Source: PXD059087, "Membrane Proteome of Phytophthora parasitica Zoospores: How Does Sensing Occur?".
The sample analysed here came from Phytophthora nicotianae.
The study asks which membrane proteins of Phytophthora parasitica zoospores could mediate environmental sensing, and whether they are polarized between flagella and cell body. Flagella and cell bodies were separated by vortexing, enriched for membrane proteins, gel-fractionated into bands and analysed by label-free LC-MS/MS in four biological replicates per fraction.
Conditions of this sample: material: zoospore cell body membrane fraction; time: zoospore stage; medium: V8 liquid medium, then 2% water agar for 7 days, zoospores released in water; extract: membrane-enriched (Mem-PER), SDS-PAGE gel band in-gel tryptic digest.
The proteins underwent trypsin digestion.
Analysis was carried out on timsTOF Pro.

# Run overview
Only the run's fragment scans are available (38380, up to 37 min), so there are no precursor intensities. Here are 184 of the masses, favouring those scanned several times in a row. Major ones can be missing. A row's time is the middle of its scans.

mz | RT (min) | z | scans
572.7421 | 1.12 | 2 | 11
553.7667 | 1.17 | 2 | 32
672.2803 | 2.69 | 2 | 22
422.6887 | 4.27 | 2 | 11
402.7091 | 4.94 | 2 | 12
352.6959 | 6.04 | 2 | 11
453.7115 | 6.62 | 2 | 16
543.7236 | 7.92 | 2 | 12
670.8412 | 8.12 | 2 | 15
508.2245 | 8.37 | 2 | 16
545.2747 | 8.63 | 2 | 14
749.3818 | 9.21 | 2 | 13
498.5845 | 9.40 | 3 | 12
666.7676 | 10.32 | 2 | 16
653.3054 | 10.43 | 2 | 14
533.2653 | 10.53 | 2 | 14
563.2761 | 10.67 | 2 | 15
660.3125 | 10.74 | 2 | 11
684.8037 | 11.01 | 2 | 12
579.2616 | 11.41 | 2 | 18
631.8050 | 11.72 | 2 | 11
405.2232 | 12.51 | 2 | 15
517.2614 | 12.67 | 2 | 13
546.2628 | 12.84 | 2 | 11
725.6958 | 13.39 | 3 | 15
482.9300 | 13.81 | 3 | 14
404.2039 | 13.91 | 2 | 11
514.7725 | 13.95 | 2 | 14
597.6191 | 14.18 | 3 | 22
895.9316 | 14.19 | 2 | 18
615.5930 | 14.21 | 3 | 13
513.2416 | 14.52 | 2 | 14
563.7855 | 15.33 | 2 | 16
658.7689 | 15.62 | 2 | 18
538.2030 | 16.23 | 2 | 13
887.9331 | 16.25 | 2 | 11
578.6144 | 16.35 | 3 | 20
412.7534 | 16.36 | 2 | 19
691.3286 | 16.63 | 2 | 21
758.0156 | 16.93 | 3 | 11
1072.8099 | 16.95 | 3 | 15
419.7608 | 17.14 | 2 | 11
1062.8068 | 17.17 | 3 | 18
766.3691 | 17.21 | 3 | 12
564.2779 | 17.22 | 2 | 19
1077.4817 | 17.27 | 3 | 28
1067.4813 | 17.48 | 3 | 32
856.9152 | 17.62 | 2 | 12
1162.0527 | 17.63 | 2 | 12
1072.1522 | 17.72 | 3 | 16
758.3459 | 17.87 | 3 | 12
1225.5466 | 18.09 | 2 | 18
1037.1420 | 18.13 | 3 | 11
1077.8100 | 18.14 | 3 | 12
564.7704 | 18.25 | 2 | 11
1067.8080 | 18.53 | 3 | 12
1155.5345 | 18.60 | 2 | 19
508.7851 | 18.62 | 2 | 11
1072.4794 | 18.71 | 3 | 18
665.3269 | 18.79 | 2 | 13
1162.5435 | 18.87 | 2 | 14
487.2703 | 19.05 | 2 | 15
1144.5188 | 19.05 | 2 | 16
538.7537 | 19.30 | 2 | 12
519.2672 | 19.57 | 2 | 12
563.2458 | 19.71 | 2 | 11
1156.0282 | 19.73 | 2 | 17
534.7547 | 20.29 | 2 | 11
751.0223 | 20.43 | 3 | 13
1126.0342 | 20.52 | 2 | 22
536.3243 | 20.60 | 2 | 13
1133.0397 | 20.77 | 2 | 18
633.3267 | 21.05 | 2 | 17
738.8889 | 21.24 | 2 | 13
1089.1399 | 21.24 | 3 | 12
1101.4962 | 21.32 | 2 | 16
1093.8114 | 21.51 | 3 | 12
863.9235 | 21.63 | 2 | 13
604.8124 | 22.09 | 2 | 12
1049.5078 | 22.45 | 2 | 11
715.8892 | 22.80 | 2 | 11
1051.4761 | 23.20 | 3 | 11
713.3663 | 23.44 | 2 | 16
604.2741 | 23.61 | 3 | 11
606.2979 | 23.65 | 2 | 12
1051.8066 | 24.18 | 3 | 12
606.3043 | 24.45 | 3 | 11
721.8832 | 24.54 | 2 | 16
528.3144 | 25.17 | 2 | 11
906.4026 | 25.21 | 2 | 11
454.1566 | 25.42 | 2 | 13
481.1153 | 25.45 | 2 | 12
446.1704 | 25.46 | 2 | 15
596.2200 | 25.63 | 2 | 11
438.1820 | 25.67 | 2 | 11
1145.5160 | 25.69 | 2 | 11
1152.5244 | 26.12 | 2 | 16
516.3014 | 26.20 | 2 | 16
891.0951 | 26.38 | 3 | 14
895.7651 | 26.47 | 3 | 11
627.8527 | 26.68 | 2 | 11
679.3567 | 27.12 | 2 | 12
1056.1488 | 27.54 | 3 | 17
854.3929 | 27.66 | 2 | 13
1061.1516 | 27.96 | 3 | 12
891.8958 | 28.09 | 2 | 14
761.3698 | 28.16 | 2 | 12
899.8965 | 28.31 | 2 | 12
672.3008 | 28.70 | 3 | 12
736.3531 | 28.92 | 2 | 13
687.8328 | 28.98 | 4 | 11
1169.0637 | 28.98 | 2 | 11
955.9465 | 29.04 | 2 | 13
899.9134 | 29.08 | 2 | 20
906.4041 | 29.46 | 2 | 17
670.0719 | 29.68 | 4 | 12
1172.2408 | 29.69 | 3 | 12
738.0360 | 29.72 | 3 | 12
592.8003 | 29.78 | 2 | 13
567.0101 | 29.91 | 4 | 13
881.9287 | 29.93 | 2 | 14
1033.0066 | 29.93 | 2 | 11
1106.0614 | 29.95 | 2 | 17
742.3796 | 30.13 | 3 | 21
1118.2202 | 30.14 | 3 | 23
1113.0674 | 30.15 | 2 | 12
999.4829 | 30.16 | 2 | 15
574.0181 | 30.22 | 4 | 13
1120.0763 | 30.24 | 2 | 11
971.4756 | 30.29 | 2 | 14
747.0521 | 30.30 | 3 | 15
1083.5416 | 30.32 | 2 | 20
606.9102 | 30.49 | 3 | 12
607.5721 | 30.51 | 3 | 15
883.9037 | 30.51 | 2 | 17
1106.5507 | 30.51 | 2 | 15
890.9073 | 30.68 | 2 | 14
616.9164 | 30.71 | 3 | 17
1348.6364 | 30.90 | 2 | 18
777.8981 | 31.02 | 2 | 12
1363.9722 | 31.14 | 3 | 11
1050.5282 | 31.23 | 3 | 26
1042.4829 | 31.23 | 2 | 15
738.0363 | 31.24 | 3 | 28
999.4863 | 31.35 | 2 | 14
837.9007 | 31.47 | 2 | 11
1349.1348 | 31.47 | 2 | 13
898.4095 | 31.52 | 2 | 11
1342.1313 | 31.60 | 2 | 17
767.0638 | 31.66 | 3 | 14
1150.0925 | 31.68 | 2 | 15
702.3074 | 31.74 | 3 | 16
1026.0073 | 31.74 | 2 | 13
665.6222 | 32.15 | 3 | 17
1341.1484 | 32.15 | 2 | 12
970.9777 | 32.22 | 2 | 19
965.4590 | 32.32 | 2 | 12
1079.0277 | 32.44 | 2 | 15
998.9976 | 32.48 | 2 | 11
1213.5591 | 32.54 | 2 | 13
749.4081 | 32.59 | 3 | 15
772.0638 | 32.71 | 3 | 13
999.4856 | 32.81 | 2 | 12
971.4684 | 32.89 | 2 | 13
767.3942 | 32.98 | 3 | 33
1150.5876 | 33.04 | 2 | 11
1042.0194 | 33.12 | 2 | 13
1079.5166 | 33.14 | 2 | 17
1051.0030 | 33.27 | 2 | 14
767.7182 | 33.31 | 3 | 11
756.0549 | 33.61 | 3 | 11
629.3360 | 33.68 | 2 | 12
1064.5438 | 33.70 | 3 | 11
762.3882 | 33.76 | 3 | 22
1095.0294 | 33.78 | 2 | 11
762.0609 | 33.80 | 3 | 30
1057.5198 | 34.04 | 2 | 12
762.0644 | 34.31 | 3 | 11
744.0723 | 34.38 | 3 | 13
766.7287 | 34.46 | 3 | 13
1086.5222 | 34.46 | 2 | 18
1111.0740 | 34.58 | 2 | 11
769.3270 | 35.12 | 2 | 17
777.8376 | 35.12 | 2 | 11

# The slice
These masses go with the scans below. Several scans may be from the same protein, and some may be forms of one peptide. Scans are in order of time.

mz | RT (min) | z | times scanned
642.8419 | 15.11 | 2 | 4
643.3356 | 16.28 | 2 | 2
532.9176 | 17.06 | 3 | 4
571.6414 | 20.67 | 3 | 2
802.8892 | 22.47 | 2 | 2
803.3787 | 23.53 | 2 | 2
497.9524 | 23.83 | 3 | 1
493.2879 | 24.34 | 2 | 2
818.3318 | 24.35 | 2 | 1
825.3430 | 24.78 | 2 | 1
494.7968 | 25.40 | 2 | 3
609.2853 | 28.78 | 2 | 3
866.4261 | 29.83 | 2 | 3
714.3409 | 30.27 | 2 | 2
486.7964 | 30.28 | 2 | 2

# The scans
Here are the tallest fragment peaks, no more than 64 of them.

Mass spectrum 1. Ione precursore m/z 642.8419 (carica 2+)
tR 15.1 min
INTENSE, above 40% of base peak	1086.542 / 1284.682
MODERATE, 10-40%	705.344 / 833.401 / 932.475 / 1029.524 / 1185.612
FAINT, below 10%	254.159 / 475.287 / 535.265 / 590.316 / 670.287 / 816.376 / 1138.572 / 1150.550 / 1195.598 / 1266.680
Best match: VVGPVQDDQSLK [99%]
From: Cellulose synthase 3 (CesA3, W2K5C6)
Labelled peaks: 475.287 is y4 | 590.316 is y5 | 705.344 is y6 | 833.401 is y7 | 932.475 is y8 | 1029.524 is y9 | 1086.542 is y10 | 1185.612 is y11 | 1138.572 is b11 | 816.376 is y7-NH3 | 535.265 is y10-NH3 2+ | 1284.682 is parent

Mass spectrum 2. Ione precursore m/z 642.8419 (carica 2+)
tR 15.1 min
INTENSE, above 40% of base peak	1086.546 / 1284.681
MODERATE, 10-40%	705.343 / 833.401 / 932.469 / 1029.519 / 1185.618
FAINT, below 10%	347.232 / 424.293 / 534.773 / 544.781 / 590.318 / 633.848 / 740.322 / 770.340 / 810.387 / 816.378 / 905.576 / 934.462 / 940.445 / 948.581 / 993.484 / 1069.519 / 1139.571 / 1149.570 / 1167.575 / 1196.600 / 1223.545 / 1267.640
The same precursor as scan 1 and at about the same time. Shared peaks include that scan's y5, y6, y7, y8, y9, y10 and y11.
Best match: VVGPVQDDQSLK [99%]
From: Cellulose synthase 3 (CesA3, W2K5C6)
Labelled peaks: 347.232 is y3 | 590.318 is y5 | 705.343 is y6 | 833.401 is y7 | 932.469 is y8 | 1029.519 is y9 | 1086.546 is y10 | 1185.618 is y11 | 810.387 is b8 | 816.378 is y7-NH3 | 1069.519 is y10-NH3 | 534.773 is y10-H2O 2+ | 633.848 is parent-H2O 2+ | 1284.681 is parent

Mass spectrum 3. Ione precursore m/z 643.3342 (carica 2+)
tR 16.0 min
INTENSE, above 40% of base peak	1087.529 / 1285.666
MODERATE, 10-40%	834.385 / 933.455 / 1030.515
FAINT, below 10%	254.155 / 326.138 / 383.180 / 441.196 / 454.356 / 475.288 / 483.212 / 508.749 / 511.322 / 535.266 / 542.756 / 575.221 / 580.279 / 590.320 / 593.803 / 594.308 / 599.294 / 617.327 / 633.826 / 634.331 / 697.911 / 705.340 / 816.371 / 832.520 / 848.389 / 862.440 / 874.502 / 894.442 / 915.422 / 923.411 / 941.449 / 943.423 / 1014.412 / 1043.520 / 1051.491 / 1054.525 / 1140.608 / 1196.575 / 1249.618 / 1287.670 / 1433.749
Compared with scan 1, the neutral mass is about 0.98 Da heavier. Shared peaks include scan 1's y4, y5 and y6. Shifted by that mass: scan 1's y7 to 834.385, y8 to 933.455, y9 to 1030.515, y10 to 1087.529.
Best match: VVGPVQ(+0.98)DDQSLK [99%]
From: Cellulose synthase 3 (CesA3, W2K5C6)
Labelled peaks: 475.288 is y4 | 590.320 is y5 | 705.340 is y6 | 834.385 is y7 | 933.455 is y8 | 1030.515 is y9 | 1087.529 is y10 | 593.803 is y11 2+ | 816.371 is y7-H2O | 535.266 is y10-H2O 2+ | 634.331 is parent-H2O 2+ | 1285.666 is parent | 441.196 is PVQ(+0.98)D internal

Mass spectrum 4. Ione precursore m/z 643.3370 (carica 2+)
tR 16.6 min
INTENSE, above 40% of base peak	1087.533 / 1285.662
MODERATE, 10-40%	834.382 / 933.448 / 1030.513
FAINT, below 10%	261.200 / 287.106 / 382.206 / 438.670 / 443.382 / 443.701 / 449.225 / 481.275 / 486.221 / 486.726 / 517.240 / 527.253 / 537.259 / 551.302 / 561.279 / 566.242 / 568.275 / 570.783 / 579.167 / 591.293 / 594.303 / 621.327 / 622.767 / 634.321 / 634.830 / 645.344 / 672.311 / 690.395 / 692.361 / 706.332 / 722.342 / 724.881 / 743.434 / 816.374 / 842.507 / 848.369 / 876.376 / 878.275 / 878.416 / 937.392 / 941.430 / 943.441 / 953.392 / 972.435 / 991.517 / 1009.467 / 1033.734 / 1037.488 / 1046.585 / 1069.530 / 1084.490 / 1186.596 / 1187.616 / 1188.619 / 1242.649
The same precursor as scan 3. A modification may sit on another residue here, which would move the fragments between the two sites. Recurring here: that scan's y7, y8, y9 and y10.
Best match: VVGPVQDDQ(+0.98)SLK [90%]
From: Cellulose synthase 3 (CesA3, W2K5C6)
Labelled peaks: 591.293 is y5 | 706.332 is y6 | 834.382 is y7 | 933.448 is y8 | 1030.513 is y9 | 1087.533 is y10 | 1186.596 is y11 | 816.374 is y7-H2O | 1069.530 is y10-H2O | 1009.467 is b10-NH3 | 634.321 is parent-H2O 2+ | 634.830 is parent-NH3 2+ | 1285.662 is parent | 382.206 is GPVQ internal

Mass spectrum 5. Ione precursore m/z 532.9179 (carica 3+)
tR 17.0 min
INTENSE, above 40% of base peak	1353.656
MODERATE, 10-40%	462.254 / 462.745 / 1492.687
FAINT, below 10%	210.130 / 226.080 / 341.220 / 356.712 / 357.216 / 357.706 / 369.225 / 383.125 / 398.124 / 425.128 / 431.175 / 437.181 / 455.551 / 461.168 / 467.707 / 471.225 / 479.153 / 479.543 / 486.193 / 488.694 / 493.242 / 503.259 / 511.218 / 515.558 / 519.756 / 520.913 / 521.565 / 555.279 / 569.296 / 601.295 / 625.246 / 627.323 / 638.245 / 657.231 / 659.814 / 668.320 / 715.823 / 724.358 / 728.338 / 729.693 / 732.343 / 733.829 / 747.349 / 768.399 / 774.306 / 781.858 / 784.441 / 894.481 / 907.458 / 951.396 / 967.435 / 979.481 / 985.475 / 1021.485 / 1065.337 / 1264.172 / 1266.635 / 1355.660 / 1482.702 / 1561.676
Best match: NESEVDPDWRPPR [99%]
From: Cellulose synthase 3 (CesA3, W2K5C6)
Labelled peaks: 369.225 is y3 | 462.254 is y7 2+ | 519.756 is y8 2+ | 569.296 is y9 2+ | 1266.635 is y10 | 1353.656 is y11 | 1482.702 is y12 | 1021.485 is y8-NH3 | 668.320 is y11-H2O 2+ | 226.080 is b2-H2O | 657.231 is b6-NH3

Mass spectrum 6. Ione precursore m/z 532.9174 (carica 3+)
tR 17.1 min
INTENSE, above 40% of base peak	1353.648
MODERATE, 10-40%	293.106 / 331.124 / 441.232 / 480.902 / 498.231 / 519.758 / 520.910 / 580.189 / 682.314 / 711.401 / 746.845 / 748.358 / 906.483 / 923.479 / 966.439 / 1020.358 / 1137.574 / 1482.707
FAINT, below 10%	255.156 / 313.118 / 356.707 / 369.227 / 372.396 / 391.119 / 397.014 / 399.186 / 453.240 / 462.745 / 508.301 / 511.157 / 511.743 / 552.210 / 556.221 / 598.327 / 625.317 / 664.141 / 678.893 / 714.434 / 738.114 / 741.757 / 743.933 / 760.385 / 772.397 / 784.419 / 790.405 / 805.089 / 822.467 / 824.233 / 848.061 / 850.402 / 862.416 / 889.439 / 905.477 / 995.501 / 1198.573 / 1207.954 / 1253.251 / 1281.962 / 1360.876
The same precursor as scan 5 and at about the same time. The peaks in common include scan 5's y3, y8 2+ and y11.
Best match: NESEVDPDWRPPR [99%]
From: Cellulose synthase 3 (CesA3, W2K5C6)
Labelled peaks: 369.227 is y3 | 711.401 is y5 | 923.479 is y7 | 519.758 is y8 2+ | 1137.574 is y9 | 1353.648 is y11 | 331.124 is b3 | 508.301 is y4-NH3 | 905.477 is y7-H2O | 453.240 is y7-H2O 2+

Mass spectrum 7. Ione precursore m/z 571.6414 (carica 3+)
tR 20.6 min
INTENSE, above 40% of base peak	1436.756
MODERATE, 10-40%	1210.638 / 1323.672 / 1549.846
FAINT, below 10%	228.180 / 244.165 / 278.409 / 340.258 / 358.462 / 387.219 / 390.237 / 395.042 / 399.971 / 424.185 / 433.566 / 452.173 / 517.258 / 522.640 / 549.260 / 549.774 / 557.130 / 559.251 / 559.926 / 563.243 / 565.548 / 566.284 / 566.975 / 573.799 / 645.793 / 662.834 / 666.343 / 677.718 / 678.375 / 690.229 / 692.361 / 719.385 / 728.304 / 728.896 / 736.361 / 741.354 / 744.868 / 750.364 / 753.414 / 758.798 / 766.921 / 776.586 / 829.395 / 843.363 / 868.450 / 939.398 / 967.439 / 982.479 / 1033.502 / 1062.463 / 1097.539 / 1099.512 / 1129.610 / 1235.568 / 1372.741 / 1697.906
Best match: YLLILDNDM(+15.99)KPHPK [99%]
From: Cellulose synthase 3 (CesA3, W2K5C6)
Labelled peaks: 244.165 is y2 | 753.414 is y6 | 868.450 is y7 | 982.479 is y8 | 549.260 is y9 2+ | 1323.672 is y11 | 1436.756 is y12 | 1549.846 is y13 | 390.237 is b3 | 1033.502 is y9-CH4SO | 517.258 is y9-CH4SO 2+ | 766.921 is y13-NH3 2+ | 340.258 is LLI internal

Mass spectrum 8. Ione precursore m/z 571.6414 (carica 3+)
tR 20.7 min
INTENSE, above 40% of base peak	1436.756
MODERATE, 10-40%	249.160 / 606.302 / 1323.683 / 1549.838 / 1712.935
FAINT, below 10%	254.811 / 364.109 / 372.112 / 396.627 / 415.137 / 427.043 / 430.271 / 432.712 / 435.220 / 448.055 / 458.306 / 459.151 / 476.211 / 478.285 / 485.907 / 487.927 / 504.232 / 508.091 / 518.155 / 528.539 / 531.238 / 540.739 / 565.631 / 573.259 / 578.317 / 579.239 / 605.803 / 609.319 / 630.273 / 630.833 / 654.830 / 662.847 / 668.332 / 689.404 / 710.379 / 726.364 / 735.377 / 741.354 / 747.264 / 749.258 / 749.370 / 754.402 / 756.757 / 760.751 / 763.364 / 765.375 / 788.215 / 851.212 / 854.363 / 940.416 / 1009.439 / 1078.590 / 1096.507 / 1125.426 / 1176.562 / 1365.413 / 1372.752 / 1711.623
Same precursor as scan 7 and at about the same time. Shared peaks include that scan's y11, y12 and y13.
Best match: YLLILDNDM(+15.99)KPHPK [90%]
From: Cellulose synthase 3 (CesA3, W2K5C6)
Labelled peaks: 478.285 is y4 | 605.803 is y10 2+ | 1323.683 is y11 | 1436.756 is y12 | 1549.838 is y13 | 735.377 is b12 2+ | 540.739 is y9-NH3 2+ | 710.379 is y12-NH3 2+ | 609.319 is b10-H2O 2+ | 726.364 is b12-H2O 2+ | 249.160 is a2 | 565.631 is parent-H2O 3+

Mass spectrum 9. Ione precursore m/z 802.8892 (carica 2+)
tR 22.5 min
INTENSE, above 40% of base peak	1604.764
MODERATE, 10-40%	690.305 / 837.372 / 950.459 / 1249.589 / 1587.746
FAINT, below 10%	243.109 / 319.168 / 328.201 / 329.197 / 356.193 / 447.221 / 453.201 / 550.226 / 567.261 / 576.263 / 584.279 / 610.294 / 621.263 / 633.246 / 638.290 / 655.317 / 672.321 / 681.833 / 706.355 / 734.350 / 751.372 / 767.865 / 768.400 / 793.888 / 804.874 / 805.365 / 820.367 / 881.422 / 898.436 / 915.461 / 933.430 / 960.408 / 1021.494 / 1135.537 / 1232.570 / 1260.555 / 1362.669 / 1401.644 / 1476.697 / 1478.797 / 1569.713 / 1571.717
Best match: AGNINNALFNEGADGK [99%]
From: Cellulose synthase 3 (CesA3, W2K5C6)
Labelled peaks: 447.221 is y5 | 576.263 is y6 | 690.305 is y7 | 837.372 is y8 | 950.459 is y9 | 1021.494 is y10 | 1135.537 is y11 | 1249.589 is y12 | 1362.669 is y13 | 681.833 is y13 2+ | 1476.697 is y14 | 243.109 is b3 | 356.193 is b4 | 584.279 is b6 | 655.317 is b7 | 768.400 is b8 | 915.461 is b9 | 1401.644 is b14 | 933.430 is y9-NH3 | 638.290 is b7-NH3 | 751.372 is b8-NH3 | 898.436 is b9-NH3 | 328.201 is a4 | 793.888 is parent-H2O 2+ | 1604.764 is parent

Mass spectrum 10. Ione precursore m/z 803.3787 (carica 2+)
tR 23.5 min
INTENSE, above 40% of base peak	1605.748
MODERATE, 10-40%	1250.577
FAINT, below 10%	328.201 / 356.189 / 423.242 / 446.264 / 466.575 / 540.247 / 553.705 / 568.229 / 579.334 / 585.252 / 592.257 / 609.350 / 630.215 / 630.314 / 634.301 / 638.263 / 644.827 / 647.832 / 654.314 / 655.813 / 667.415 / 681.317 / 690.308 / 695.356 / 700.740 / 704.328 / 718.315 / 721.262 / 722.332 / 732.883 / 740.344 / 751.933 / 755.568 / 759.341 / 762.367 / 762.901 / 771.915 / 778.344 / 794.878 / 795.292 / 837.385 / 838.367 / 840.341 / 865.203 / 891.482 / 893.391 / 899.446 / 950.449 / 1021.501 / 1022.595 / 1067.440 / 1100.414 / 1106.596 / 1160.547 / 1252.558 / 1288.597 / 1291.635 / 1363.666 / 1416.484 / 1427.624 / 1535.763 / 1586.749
Against scan 9, the neutral mass is about 0.98 Da heavier. The peaks in common include that scan's b4, y7, y8, y9 and y10. Moved by the same mass: that scan's b6 to 585.252, y12 to 1250.577, y13 to 1363.666.
Best match: AGNINN(+0.98)ALFNEGADGK [50%]; else AGNIN(+0.98)NALFNEGADGK [30%]
From: Cellulose synthase 3 (CesA3, W2K5C6), if the peptide is right
Labelled peaks (best match): 690.308 is y7 | 837.385 is y8 | 950.449 is y9 | 1021.501 is y10 | 1250.577 is y12 | 1363.666 is y13 | 356.189 is b4 | 585.252 is b6 | 759.341 is y15-NH3 2+ | 568.229 is b6-NH3 | 328.201 is a4 | 794.878 is parent-NH3 2+ | 1605.748 is parent

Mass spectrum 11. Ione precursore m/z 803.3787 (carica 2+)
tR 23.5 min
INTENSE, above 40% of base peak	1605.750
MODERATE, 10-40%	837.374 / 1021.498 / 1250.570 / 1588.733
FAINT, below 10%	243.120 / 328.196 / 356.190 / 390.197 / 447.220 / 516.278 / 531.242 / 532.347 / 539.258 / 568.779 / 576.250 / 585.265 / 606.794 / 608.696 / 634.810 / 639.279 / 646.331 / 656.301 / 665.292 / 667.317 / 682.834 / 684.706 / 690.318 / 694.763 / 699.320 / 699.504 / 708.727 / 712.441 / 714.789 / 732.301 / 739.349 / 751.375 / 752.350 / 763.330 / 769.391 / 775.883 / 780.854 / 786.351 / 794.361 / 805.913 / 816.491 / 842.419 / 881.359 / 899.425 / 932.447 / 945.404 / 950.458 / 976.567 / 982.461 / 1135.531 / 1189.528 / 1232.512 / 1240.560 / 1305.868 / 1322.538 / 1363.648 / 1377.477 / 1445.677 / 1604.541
Relative to scan 9, this peptide measures about 0.98 Da heavier. Recurring here: that scan's b4, y5, y7, y8, y9, y10 and y11. Shifted by that mass: scan 9's b6 to 585.265, b7 to 656.301, b8 to 769.391, y12 to 1250.570, y13 to 1363.648.
Best match: AGNIN(+0.98)NALFNEGADGK [98%]
From: Cellulose synthase 3 (CesA3, W2K5C6)
Labelled peaks: 390.197 is y4 | 447.220 is y5 | 690.318 is y7 | 837.374 is y8 | 950.458 is y9 | 1021.498 is y10 | 1135.531 is y11 | 1250.570 is y12 | 1363.648 is y13 | 739.349 is y14 2+ | 356.190 is b4 | 585.265 is b6 | 656.301 is b7 | 769.391 is b8 | 932.447 is y9-H2O | 639.279 is b7-NH3 | 751.375 is b8-H2O | 752.350 is b8-NH3 | 899.425 is b9-NH3 | 328.196 is a4 | 794.361 is parent-H2O 2+ | 1605.750 is parent

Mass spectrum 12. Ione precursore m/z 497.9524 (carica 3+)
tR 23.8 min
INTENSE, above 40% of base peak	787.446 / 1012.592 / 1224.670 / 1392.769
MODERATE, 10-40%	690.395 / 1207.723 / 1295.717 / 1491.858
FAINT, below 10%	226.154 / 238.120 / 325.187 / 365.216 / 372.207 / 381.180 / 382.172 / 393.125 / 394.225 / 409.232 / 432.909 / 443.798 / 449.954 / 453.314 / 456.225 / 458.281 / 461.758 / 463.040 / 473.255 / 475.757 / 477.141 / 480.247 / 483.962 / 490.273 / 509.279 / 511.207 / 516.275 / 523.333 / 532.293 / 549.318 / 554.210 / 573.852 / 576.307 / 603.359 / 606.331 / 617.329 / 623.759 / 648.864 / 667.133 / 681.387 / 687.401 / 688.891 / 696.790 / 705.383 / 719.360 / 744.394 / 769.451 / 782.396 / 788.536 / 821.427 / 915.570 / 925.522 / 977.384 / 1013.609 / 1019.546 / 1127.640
Best match: VPAPDPKPSLAFPR [99%]
From: Cellulose synthase 3 (CesA3, W2K5C6)
Labelled peaks: 490.273 is y4 | 603.359 is y5 | 690.395 is y6 | 787.446 is y7 | 394.225 is y7 2+ | 458.281 is y8 2+ | 1012.592 is y9 | 1127.640 is y10 | 1224.670 is y11 | 1295.717 is y12 | 1392.769 is y13 | 365.216 is b4 | 480.247 is b5 | 705.383 is b7 | 473.255 is y4-NH3 | 226.154 is PK internal

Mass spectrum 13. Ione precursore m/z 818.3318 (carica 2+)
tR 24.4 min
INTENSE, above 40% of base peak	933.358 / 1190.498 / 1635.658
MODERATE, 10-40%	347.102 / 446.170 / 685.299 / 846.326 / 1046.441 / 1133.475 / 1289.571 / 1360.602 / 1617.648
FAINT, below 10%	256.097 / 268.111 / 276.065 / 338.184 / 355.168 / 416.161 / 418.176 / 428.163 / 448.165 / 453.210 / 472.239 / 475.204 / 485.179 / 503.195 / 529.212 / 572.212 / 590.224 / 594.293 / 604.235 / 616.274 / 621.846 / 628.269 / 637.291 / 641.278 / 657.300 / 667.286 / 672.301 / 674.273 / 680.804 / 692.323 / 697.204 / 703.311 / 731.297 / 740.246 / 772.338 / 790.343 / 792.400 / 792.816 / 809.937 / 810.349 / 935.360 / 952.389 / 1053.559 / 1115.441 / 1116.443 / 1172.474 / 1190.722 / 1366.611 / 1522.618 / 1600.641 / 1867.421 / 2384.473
Best match: DC(+57.02)AVGSLSDDYDYR [99%]
From: Cellulose synthase 3 (CesA3, W2K5C6)
Labelled peaks: 338.184 is y2 | 453.210 is y3 | 616.274 is y4 | 731.297 is y5 | 846.326 is y6 | 933.358 is y7 | 1046.441 is y8 | 1133.475 is y9 | 1190.498 is y10 | 1289.571 is y11 | 1360.602 is y12 | 680.804 is y12 2+ | 276.065 is b2 | 347.102 is b3 | 446.170 is b4 | 503.195 is b5 | 590.224 is b6 | 703.311 is b7 | 790.343 is b8 | 1116.443 is y9-NH3 | 428.163 is b4-H2O | 485.179 is b5-H2O | 572.212 is b6-H2O | 685.299 is b7-H2O | 418.176 is a4 | 1635.658 is parent

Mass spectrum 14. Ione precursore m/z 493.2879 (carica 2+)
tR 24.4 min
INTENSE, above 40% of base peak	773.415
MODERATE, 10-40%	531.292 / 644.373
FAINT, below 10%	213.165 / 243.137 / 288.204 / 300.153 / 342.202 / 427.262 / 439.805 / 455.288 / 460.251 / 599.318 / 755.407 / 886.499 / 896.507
Best match: VIEIAGDLR [99%]
From: Cellulose synthase 3 (CesA3, W2K5C6)
Labelled peaks: 288.204 is y2 | 460.251 is y4 | 531.292 is y5 | 644.373 is y6 | 773.415 is y7 | 886.499 is y8 | 342.202 is b3 | 455.288 is b4 | 755.407 is y7-H2O

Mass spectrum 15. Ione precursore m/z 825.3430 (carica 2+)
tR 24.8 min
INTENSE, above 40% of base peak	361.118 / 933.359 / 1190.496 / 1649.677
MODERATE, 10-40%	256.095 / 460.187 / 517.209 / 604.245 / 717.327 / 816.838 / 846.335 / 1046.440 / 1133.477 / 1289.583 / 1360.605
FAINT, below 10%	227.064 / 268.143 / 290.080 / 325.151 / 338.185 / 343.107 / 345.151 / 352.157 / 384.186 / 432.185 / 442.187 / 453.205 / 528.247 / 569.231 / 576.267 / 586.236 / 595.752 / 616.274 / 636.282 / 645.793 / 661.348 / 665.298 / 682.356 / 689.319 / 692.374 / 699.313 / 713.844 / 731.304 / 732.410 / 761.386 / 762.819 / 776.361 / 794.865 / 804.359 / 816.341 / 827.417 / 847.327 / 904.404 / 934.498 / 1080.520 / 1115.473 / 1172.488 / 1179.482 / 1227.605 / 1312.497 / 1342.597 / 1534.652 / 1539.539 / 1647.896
Relative to scan 13, this peptide measures about 14.02 Da heavier. Recurring here: scan 13's y5, y6, y7, y8, y9, y10, y11 and y12. Shifted by that mass: that scan's b2 to 290.080, b3 to 361.118, b4 to 460.187, b5 to 517.209, b6 to 604.245.
Best match: DC(+71.04)AVGSLSDDYDYR [90%]
From: Cellulose synthase 3 (CesA3, W2K5C6)
Labelled peaks: 338.185 is y2 | 453.205 is y3 | 616.274 is y4 | 731.304 is y5 | 846.335 is y6 | 933.359 is y7 | 1046.440 is y8 | 1133.477 is y9 | 1190.496 is y10 | 595.752 is y10 2+ | 1289.583 is y11 | 1360.605 is y12 | 1534.652 is y13 | 290.080 is b2 | 361.118 is b3 | 460.187 is b4 | 517.209 is b5 | 604.245 is b6 | 717.327 is b7 | 804.359 is b8 | 1312.497 is b12 | 1115.473 is y9-H2O | 1172.488 is y10-H2O | 636.282 is y11-H2O 2+ | 1342.597 is y12-H2O | 343.107 is b3-H2O | 586.236 is b6-H2O | 699.313 is b7-H2O | 1179.482 is b11-H2O | 776.361 is a8 | 816.341 is parent-H2O 2+ | 816.838 is parent-NH3 2+ | 1649.677 is parent

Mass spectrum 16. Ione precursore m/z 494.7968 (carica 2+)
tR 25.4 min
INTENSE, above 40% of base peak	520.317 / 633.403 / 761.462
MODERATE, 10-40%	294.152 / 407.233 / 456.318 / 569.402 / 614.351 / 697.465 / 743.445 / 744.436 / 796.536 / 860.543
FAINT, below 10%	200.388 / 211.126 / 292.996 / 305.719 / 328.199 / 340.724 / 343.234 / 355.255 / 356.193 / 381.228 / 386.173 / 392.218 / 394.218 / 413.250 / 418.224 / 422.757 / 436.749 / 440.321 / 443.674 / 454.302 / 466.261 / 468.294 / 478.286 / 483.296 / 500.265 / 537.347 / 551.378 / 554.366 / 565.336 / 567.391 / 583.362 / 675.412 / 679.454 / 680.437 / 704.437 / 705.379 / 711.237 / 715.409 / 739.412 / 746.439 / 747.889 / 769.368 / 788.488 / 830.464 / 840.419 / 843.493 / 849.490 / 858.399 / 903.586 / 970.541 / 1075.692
Best match: GAVQILLM(+15.99)K [99%]
From: Cellulose synthase 3 (CesA3, W2K5C6)
Labelled peaks: 294.152 is y2 | 407.233 is y3 | 520.317 is y4 | 633.403 is y5 | 761.462 is y6 | 356.193 is b4 | 343.234 is y3-CH4SO | 456.318 is y4-CH4SO | 569.402 is y5-CH4SO | 697.465 is y6-CH4SO | 744.436 is y6-NH3 | 796.536 is y7-CH4SO | 843.493 is y7-NH3 | 565.336 is b6-NH3 | 328.199 is a4 | 454.302 is VQIL internal

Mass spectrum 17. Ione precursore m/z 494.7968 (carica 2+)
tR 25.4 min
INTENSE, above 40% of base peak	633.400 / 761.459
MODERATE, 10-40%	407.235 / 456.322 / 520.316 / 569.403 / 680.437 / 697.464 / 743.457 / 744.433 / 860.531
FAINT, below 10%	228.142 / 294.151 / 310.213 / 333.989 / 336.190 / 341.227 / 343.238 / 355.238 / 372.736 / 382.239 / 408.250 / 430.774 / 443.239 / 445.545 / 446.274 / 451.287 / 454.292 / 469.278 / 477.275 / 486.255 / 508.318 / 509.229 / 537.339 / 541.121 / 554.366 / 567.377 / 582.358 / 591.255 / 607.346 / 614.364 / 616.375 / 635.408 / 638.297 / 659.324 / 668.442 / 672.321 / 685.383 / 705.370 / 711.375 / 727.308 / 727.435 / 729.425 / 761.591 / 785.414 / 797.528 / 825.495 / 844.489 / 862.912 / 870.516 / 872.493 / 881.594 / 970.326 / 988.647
The same precursor as scan 16 and at about the same time. Recurring here: scan 16's y2, y3, y4, y5 and y6.
Best match: GAVQILLM(+15.99)K [99%]
From: Cellulose synthase 3 (CesA3, W2K5C6)
Labelled peaks: 294.151 is y2 | 407.235 is y3 | 520.316 is y4 | 633.400 is y5 | 761.459 is y6 | 860.531 is y7 | 430.774 is y7 2+ | 469.278 is b5 | 582.358 is b6 | 456.322 is y4-CH4SO | 569.403 is y5-CH4SO | 616.375 is y5-NH3 | 697.464 is y6-CH4SO | 744.433 is y6-NH3 | 554.366 is a6

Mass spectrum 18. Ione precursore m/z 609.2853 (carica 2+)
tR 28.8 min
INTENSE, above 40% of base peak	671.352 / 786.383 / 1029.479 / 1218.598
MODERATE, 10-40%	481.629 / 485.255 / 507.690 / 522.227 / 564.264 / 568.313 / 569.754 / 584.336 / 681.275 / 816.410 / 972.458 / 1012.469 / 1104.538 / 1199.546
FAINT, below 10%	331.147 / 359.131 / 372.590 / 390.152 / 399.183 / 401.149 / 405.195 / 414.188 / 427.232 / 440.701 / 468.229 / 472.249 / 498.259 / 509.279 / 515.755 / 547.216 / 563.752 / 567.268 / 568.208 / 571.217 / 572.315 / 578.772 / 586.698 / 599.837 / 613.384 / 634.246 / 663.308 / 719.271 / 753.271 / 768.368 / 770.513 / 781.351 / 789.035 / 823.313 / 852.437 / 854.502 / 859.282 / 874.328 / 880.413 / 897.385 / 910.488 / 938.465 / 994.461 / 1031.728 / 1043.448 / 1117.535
Best match: TSGWDSVYFR [99%]
From: Cellulose synthase 3 (CesA3, W2K5C6)
Labelled peaks: 485.255 is y3 | 671.352 is y5 | 786.383 is y6 | 972.458 is y7 | 1029.479 is y8 | 547.216 is b5 | 634.246 is b6 | 1043.448 is b9 | 468.229 is y3-NH3 | 768.368 is y6-H2O

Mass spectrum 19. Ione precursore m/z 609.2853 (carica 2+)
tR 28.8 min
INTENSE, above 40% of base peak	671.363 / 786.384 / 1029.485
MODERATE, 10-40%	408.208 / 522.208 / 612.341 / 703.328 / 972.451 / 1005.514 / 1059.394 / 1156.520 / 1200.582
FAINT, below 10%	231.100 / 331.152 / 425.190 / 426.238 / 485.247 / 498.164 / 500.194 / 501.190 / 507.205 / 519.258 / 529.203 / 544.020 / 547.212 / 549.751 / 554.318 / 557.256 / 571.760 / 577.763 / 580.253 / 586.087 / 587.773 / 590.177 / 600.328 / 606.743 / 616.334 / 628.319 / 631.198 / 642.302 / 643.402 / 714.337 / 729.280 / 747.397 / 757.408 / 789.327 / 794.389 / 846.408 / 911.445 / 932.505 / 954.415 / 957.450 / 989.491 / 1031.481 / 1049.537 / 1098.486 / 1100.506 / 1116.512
The same precursor as scan 18 and at about the same time. Recurring here: that scan's b5, y3, y5, y6, y7 and y8.
Best match: TSGWDSVYFR [99%]
From: Cellulose synthase 3 (CesA3, W2K5C6)
Labelled peaks: 485.247 is y3 | 671.363 is y5 | 786.384 is y6 | 972.451 is y7 | 1029.485 is y8 | 1116.512 is y9 | 547.212 is b5 | 1098.486 is y9-H2O | 549.751 is y9-H2O 2+ | 529.203 is b5-H2O

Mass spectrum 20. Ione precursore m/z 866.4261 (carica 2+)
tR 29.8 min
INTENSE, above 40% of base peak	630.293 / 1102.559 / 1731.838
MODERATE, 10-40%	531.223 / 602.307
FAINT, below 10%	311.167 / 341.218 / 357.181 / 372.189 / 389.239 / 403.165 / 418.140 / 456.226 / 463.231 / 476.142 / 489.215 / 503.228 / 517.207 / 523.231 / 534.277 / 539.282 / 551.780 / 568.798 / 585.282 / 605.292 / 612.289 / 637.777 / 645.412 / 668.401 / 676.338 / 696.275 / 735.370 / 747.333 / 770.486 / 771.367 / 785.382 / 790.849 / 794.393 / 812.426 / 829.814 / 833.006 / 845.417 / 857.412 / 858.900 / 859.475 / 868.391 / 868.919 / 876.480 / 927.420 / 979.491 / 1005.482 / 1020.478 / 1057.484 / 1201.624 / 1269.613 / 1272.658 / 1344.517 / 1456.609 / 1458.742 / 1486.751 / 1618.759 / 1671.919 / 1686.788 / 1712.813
Best match: LC(+57.02)EGAVPETVAAAMGQK [99%]
From: Cellulose synthase 3 (CesA3, W2K5C6)
Labelled peaks: 463.231 is y4 | 534.277 is y5 | 676.338 is y7 | 1102.559 is y11 | 551.780 is y11 2+ | 1201.624 is y12 | 1272.658 is y13 | 1458.742 is y15 | 1618.759 is y16 | 403.165 is b3 | 531.223 is b5 | 630.293 is b6 | 1269.613 is b13 | 612.289 is b6-H2O | 503.228 is a5 | 857.412 is parent-H2O 2+ | 1731.838 is parent | 418.140 is C(+57.02)EGA internal

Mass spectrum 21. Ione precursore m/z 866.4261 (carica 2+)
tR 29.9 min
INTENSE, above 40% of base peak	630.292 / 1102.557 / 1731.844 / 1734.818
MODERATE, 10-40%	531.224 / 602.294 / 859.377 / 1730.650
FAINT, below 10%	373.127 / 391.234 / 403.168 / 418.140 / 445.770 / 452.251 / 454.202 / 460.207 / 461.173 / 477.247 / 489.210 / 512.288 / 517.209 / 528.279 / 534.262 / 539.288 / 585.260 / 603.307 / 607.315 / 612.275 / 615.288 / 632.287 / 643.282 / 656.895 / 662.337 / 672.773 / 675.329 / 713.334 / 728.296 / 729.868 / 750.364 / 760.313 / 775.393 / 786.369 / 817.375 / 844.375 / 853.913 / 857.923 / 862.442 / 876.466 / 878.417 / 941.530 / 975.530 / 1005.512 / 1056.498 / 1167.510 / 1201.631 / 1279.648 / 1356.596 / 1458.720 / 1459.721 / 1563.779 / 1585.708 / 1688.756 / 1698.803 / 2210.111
The same precursor as scan 20 and at about the same time. Recurring here: scan 20's b3, b5, b6, y11, y12 and y15.
Best match: LC(+57.02)EGAVPETVAAAMGQK [99%]
From: Cellulose synthase 3 (CesA3, W2K5C6)
Labelled peaks: 534.262 is y5 | 876.466 is y9 | 1005.512 is y10 | 1102.557 is y11 | 1201.631 is y12 | 1458.720 is y15 | 729.868 is y15 2+ | 403.168 is b3 | 531.224 is b5 | 630.292 is b6 | 1056.498 is b10 | 1585.708 is b16 | 612.275 is b6-H2O | 602.294 is a6 | 857.923 is parent-NH3 2+ | 1731.844 is parent | 418.140 is C(+57.02)EGA internal | 1459.721 is y15 iso1

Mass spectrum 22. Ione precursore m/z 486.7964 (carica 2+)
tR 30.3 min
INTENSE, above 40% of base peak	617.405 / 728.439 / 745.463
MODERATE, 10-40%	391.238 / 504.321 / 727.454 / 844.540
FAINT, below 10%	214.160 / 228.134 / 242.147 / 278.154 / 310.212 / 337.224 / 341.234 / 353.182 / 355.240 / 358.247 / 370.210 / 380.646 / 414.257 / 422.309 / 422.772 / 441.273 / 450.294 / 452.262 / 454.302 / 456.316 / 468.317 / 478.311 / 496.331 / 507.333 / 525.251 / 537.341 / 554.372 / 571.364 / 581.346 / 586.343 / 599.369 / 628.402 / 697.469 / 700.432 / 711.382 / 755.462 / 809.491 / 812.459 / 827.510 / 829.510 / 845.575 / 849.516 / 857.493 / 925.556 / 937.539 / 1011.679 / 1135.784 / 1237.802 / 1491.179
Compared with scan 16, this peptide measures about 16.00 Da lighter. Shifted by that mass: that scan's y2 to 278.154, y3 to 391.238, y4 to 504.321, y5 to 617.405, y6 to 745.463.
Best match: GAVQILLMK [99%]
From: Cellulose synthase 3 (CesA3, W2K5C6)
Labelled peaks: 278.154 is y2 | 391.238 is y3 | 504.321 is y4 | 617.405 is y5 | 745.463 is y6 | 844.540 is y7 | 422.772 is y7 2+ | 228.134 is b3 | 728.439 is y6-NH3 | 827.510 is y7-NH3 | 414.257 is y7-NH3 2+ | 454.302 is VQIL internal | 468.317 is QILL internal

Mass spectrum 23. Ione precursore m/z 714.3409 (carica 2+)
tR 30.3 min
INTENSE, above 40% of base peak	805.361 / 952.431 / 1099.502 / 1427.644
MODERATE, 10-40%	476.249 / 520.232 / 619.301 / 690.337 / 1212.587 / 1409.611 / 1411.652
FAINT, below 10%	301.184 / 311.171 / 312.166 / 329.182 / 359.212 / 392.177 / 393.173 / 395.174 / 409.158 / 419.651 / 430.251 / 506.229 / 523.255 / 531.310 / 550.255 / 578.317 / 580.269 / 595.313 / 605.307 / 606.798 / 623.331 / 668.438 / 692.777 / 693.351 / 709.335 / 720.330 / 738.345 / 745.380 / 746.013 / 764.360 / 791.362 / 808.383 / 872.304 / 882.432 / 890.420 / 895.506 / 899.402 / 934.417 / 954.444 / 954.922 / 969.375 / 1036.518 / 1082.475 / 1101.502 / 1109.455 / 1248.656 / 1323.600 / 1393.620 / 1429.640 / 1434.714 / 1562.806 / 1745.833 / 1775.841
Best match: NTIFFDAVQC(+57.02)GR [99%]
From: Cellulose synthase 3 (CesA3, W2K5C6)
Labelled peaks: 392.177 is y3 | 520.232 is y4 | 619.301 is y5 | 690.337 is y6 | 805.361 is y7 | 952.431 is y8 | 1099.502 is y9 | 550.255 is y9 2+ | 1212.587 is y10 | 606.798 is y10 2+ | 329.182 is b3 | 476.249 is b4 | 623.331 is b5 | 738.345 is b6 | 1036.518 is b9 | 934.417 is y8-H2O | 1082.475 is y9-NH3 | 311.171 is b3-H2O | 605.307 is b5-H2O | 720.330 is b6-H2O | 791.362 is b7-H2O | 301.184 is a3 | 523.255 is IFFD internal

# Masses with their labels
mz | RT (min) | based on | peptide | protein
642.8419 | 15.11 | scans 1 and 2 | VVGPVQDDQSLK | CesA3
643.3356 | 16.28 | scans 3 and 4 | VVGPVQ(+0.98)DDQSLK | CesA3
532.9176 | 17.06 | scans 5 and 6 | NESEVDPDWRPPR | CesA3
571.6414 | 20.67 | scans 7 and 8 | YLLILDNDM(+15.99)KPHPK | CesA3
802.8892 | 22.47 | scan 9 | AGNINNALFNEGADGK | CesA3
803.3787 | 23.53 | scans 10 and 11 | AGNIN(+0.98)NALFNEGADGK | CesA3
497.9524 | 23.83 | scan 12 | VPAPDPKPSLAFPR | CesA3
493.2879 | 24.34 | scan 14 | VIEIAGDLR | CesA3
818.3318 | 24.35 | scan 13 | DC(+57.02)AVGSLSDDYDYR | CesA3
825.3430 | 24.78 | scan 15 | DC(+71.04)AVGSLSDDYDYR | CesA3
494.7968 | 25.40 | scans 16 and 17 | GAVQILLM(+15.99)K | CesA3
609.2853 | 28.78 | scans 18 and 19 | TSGWDSVYFR | CesA3
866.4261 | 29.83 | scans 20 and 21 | LC(+57.02)EGAVPETVAAAMGQK | CesA3
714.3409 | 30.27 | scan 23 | NTIFFDAVQC(+57.02)GR | CesA3
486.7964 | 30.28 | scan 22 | GAVQILLMK | CesA3

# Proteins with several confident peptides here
- Scans 1, 2, 3, 4, 5, 6, 7, 8, 9, 11, 12, 13, 14, 15, 16, 17, 18, 19, 20, 21, 22 and 23: 11 peptides of Cellulose synthase 3 (CesA3, W2K5C6). These scans cover residues 607-615, 626-637, 661-674, 696-725, 783-794, 837-846, 859-875 and 881-916 of its 1142 residues. Scan 10 may belong here too.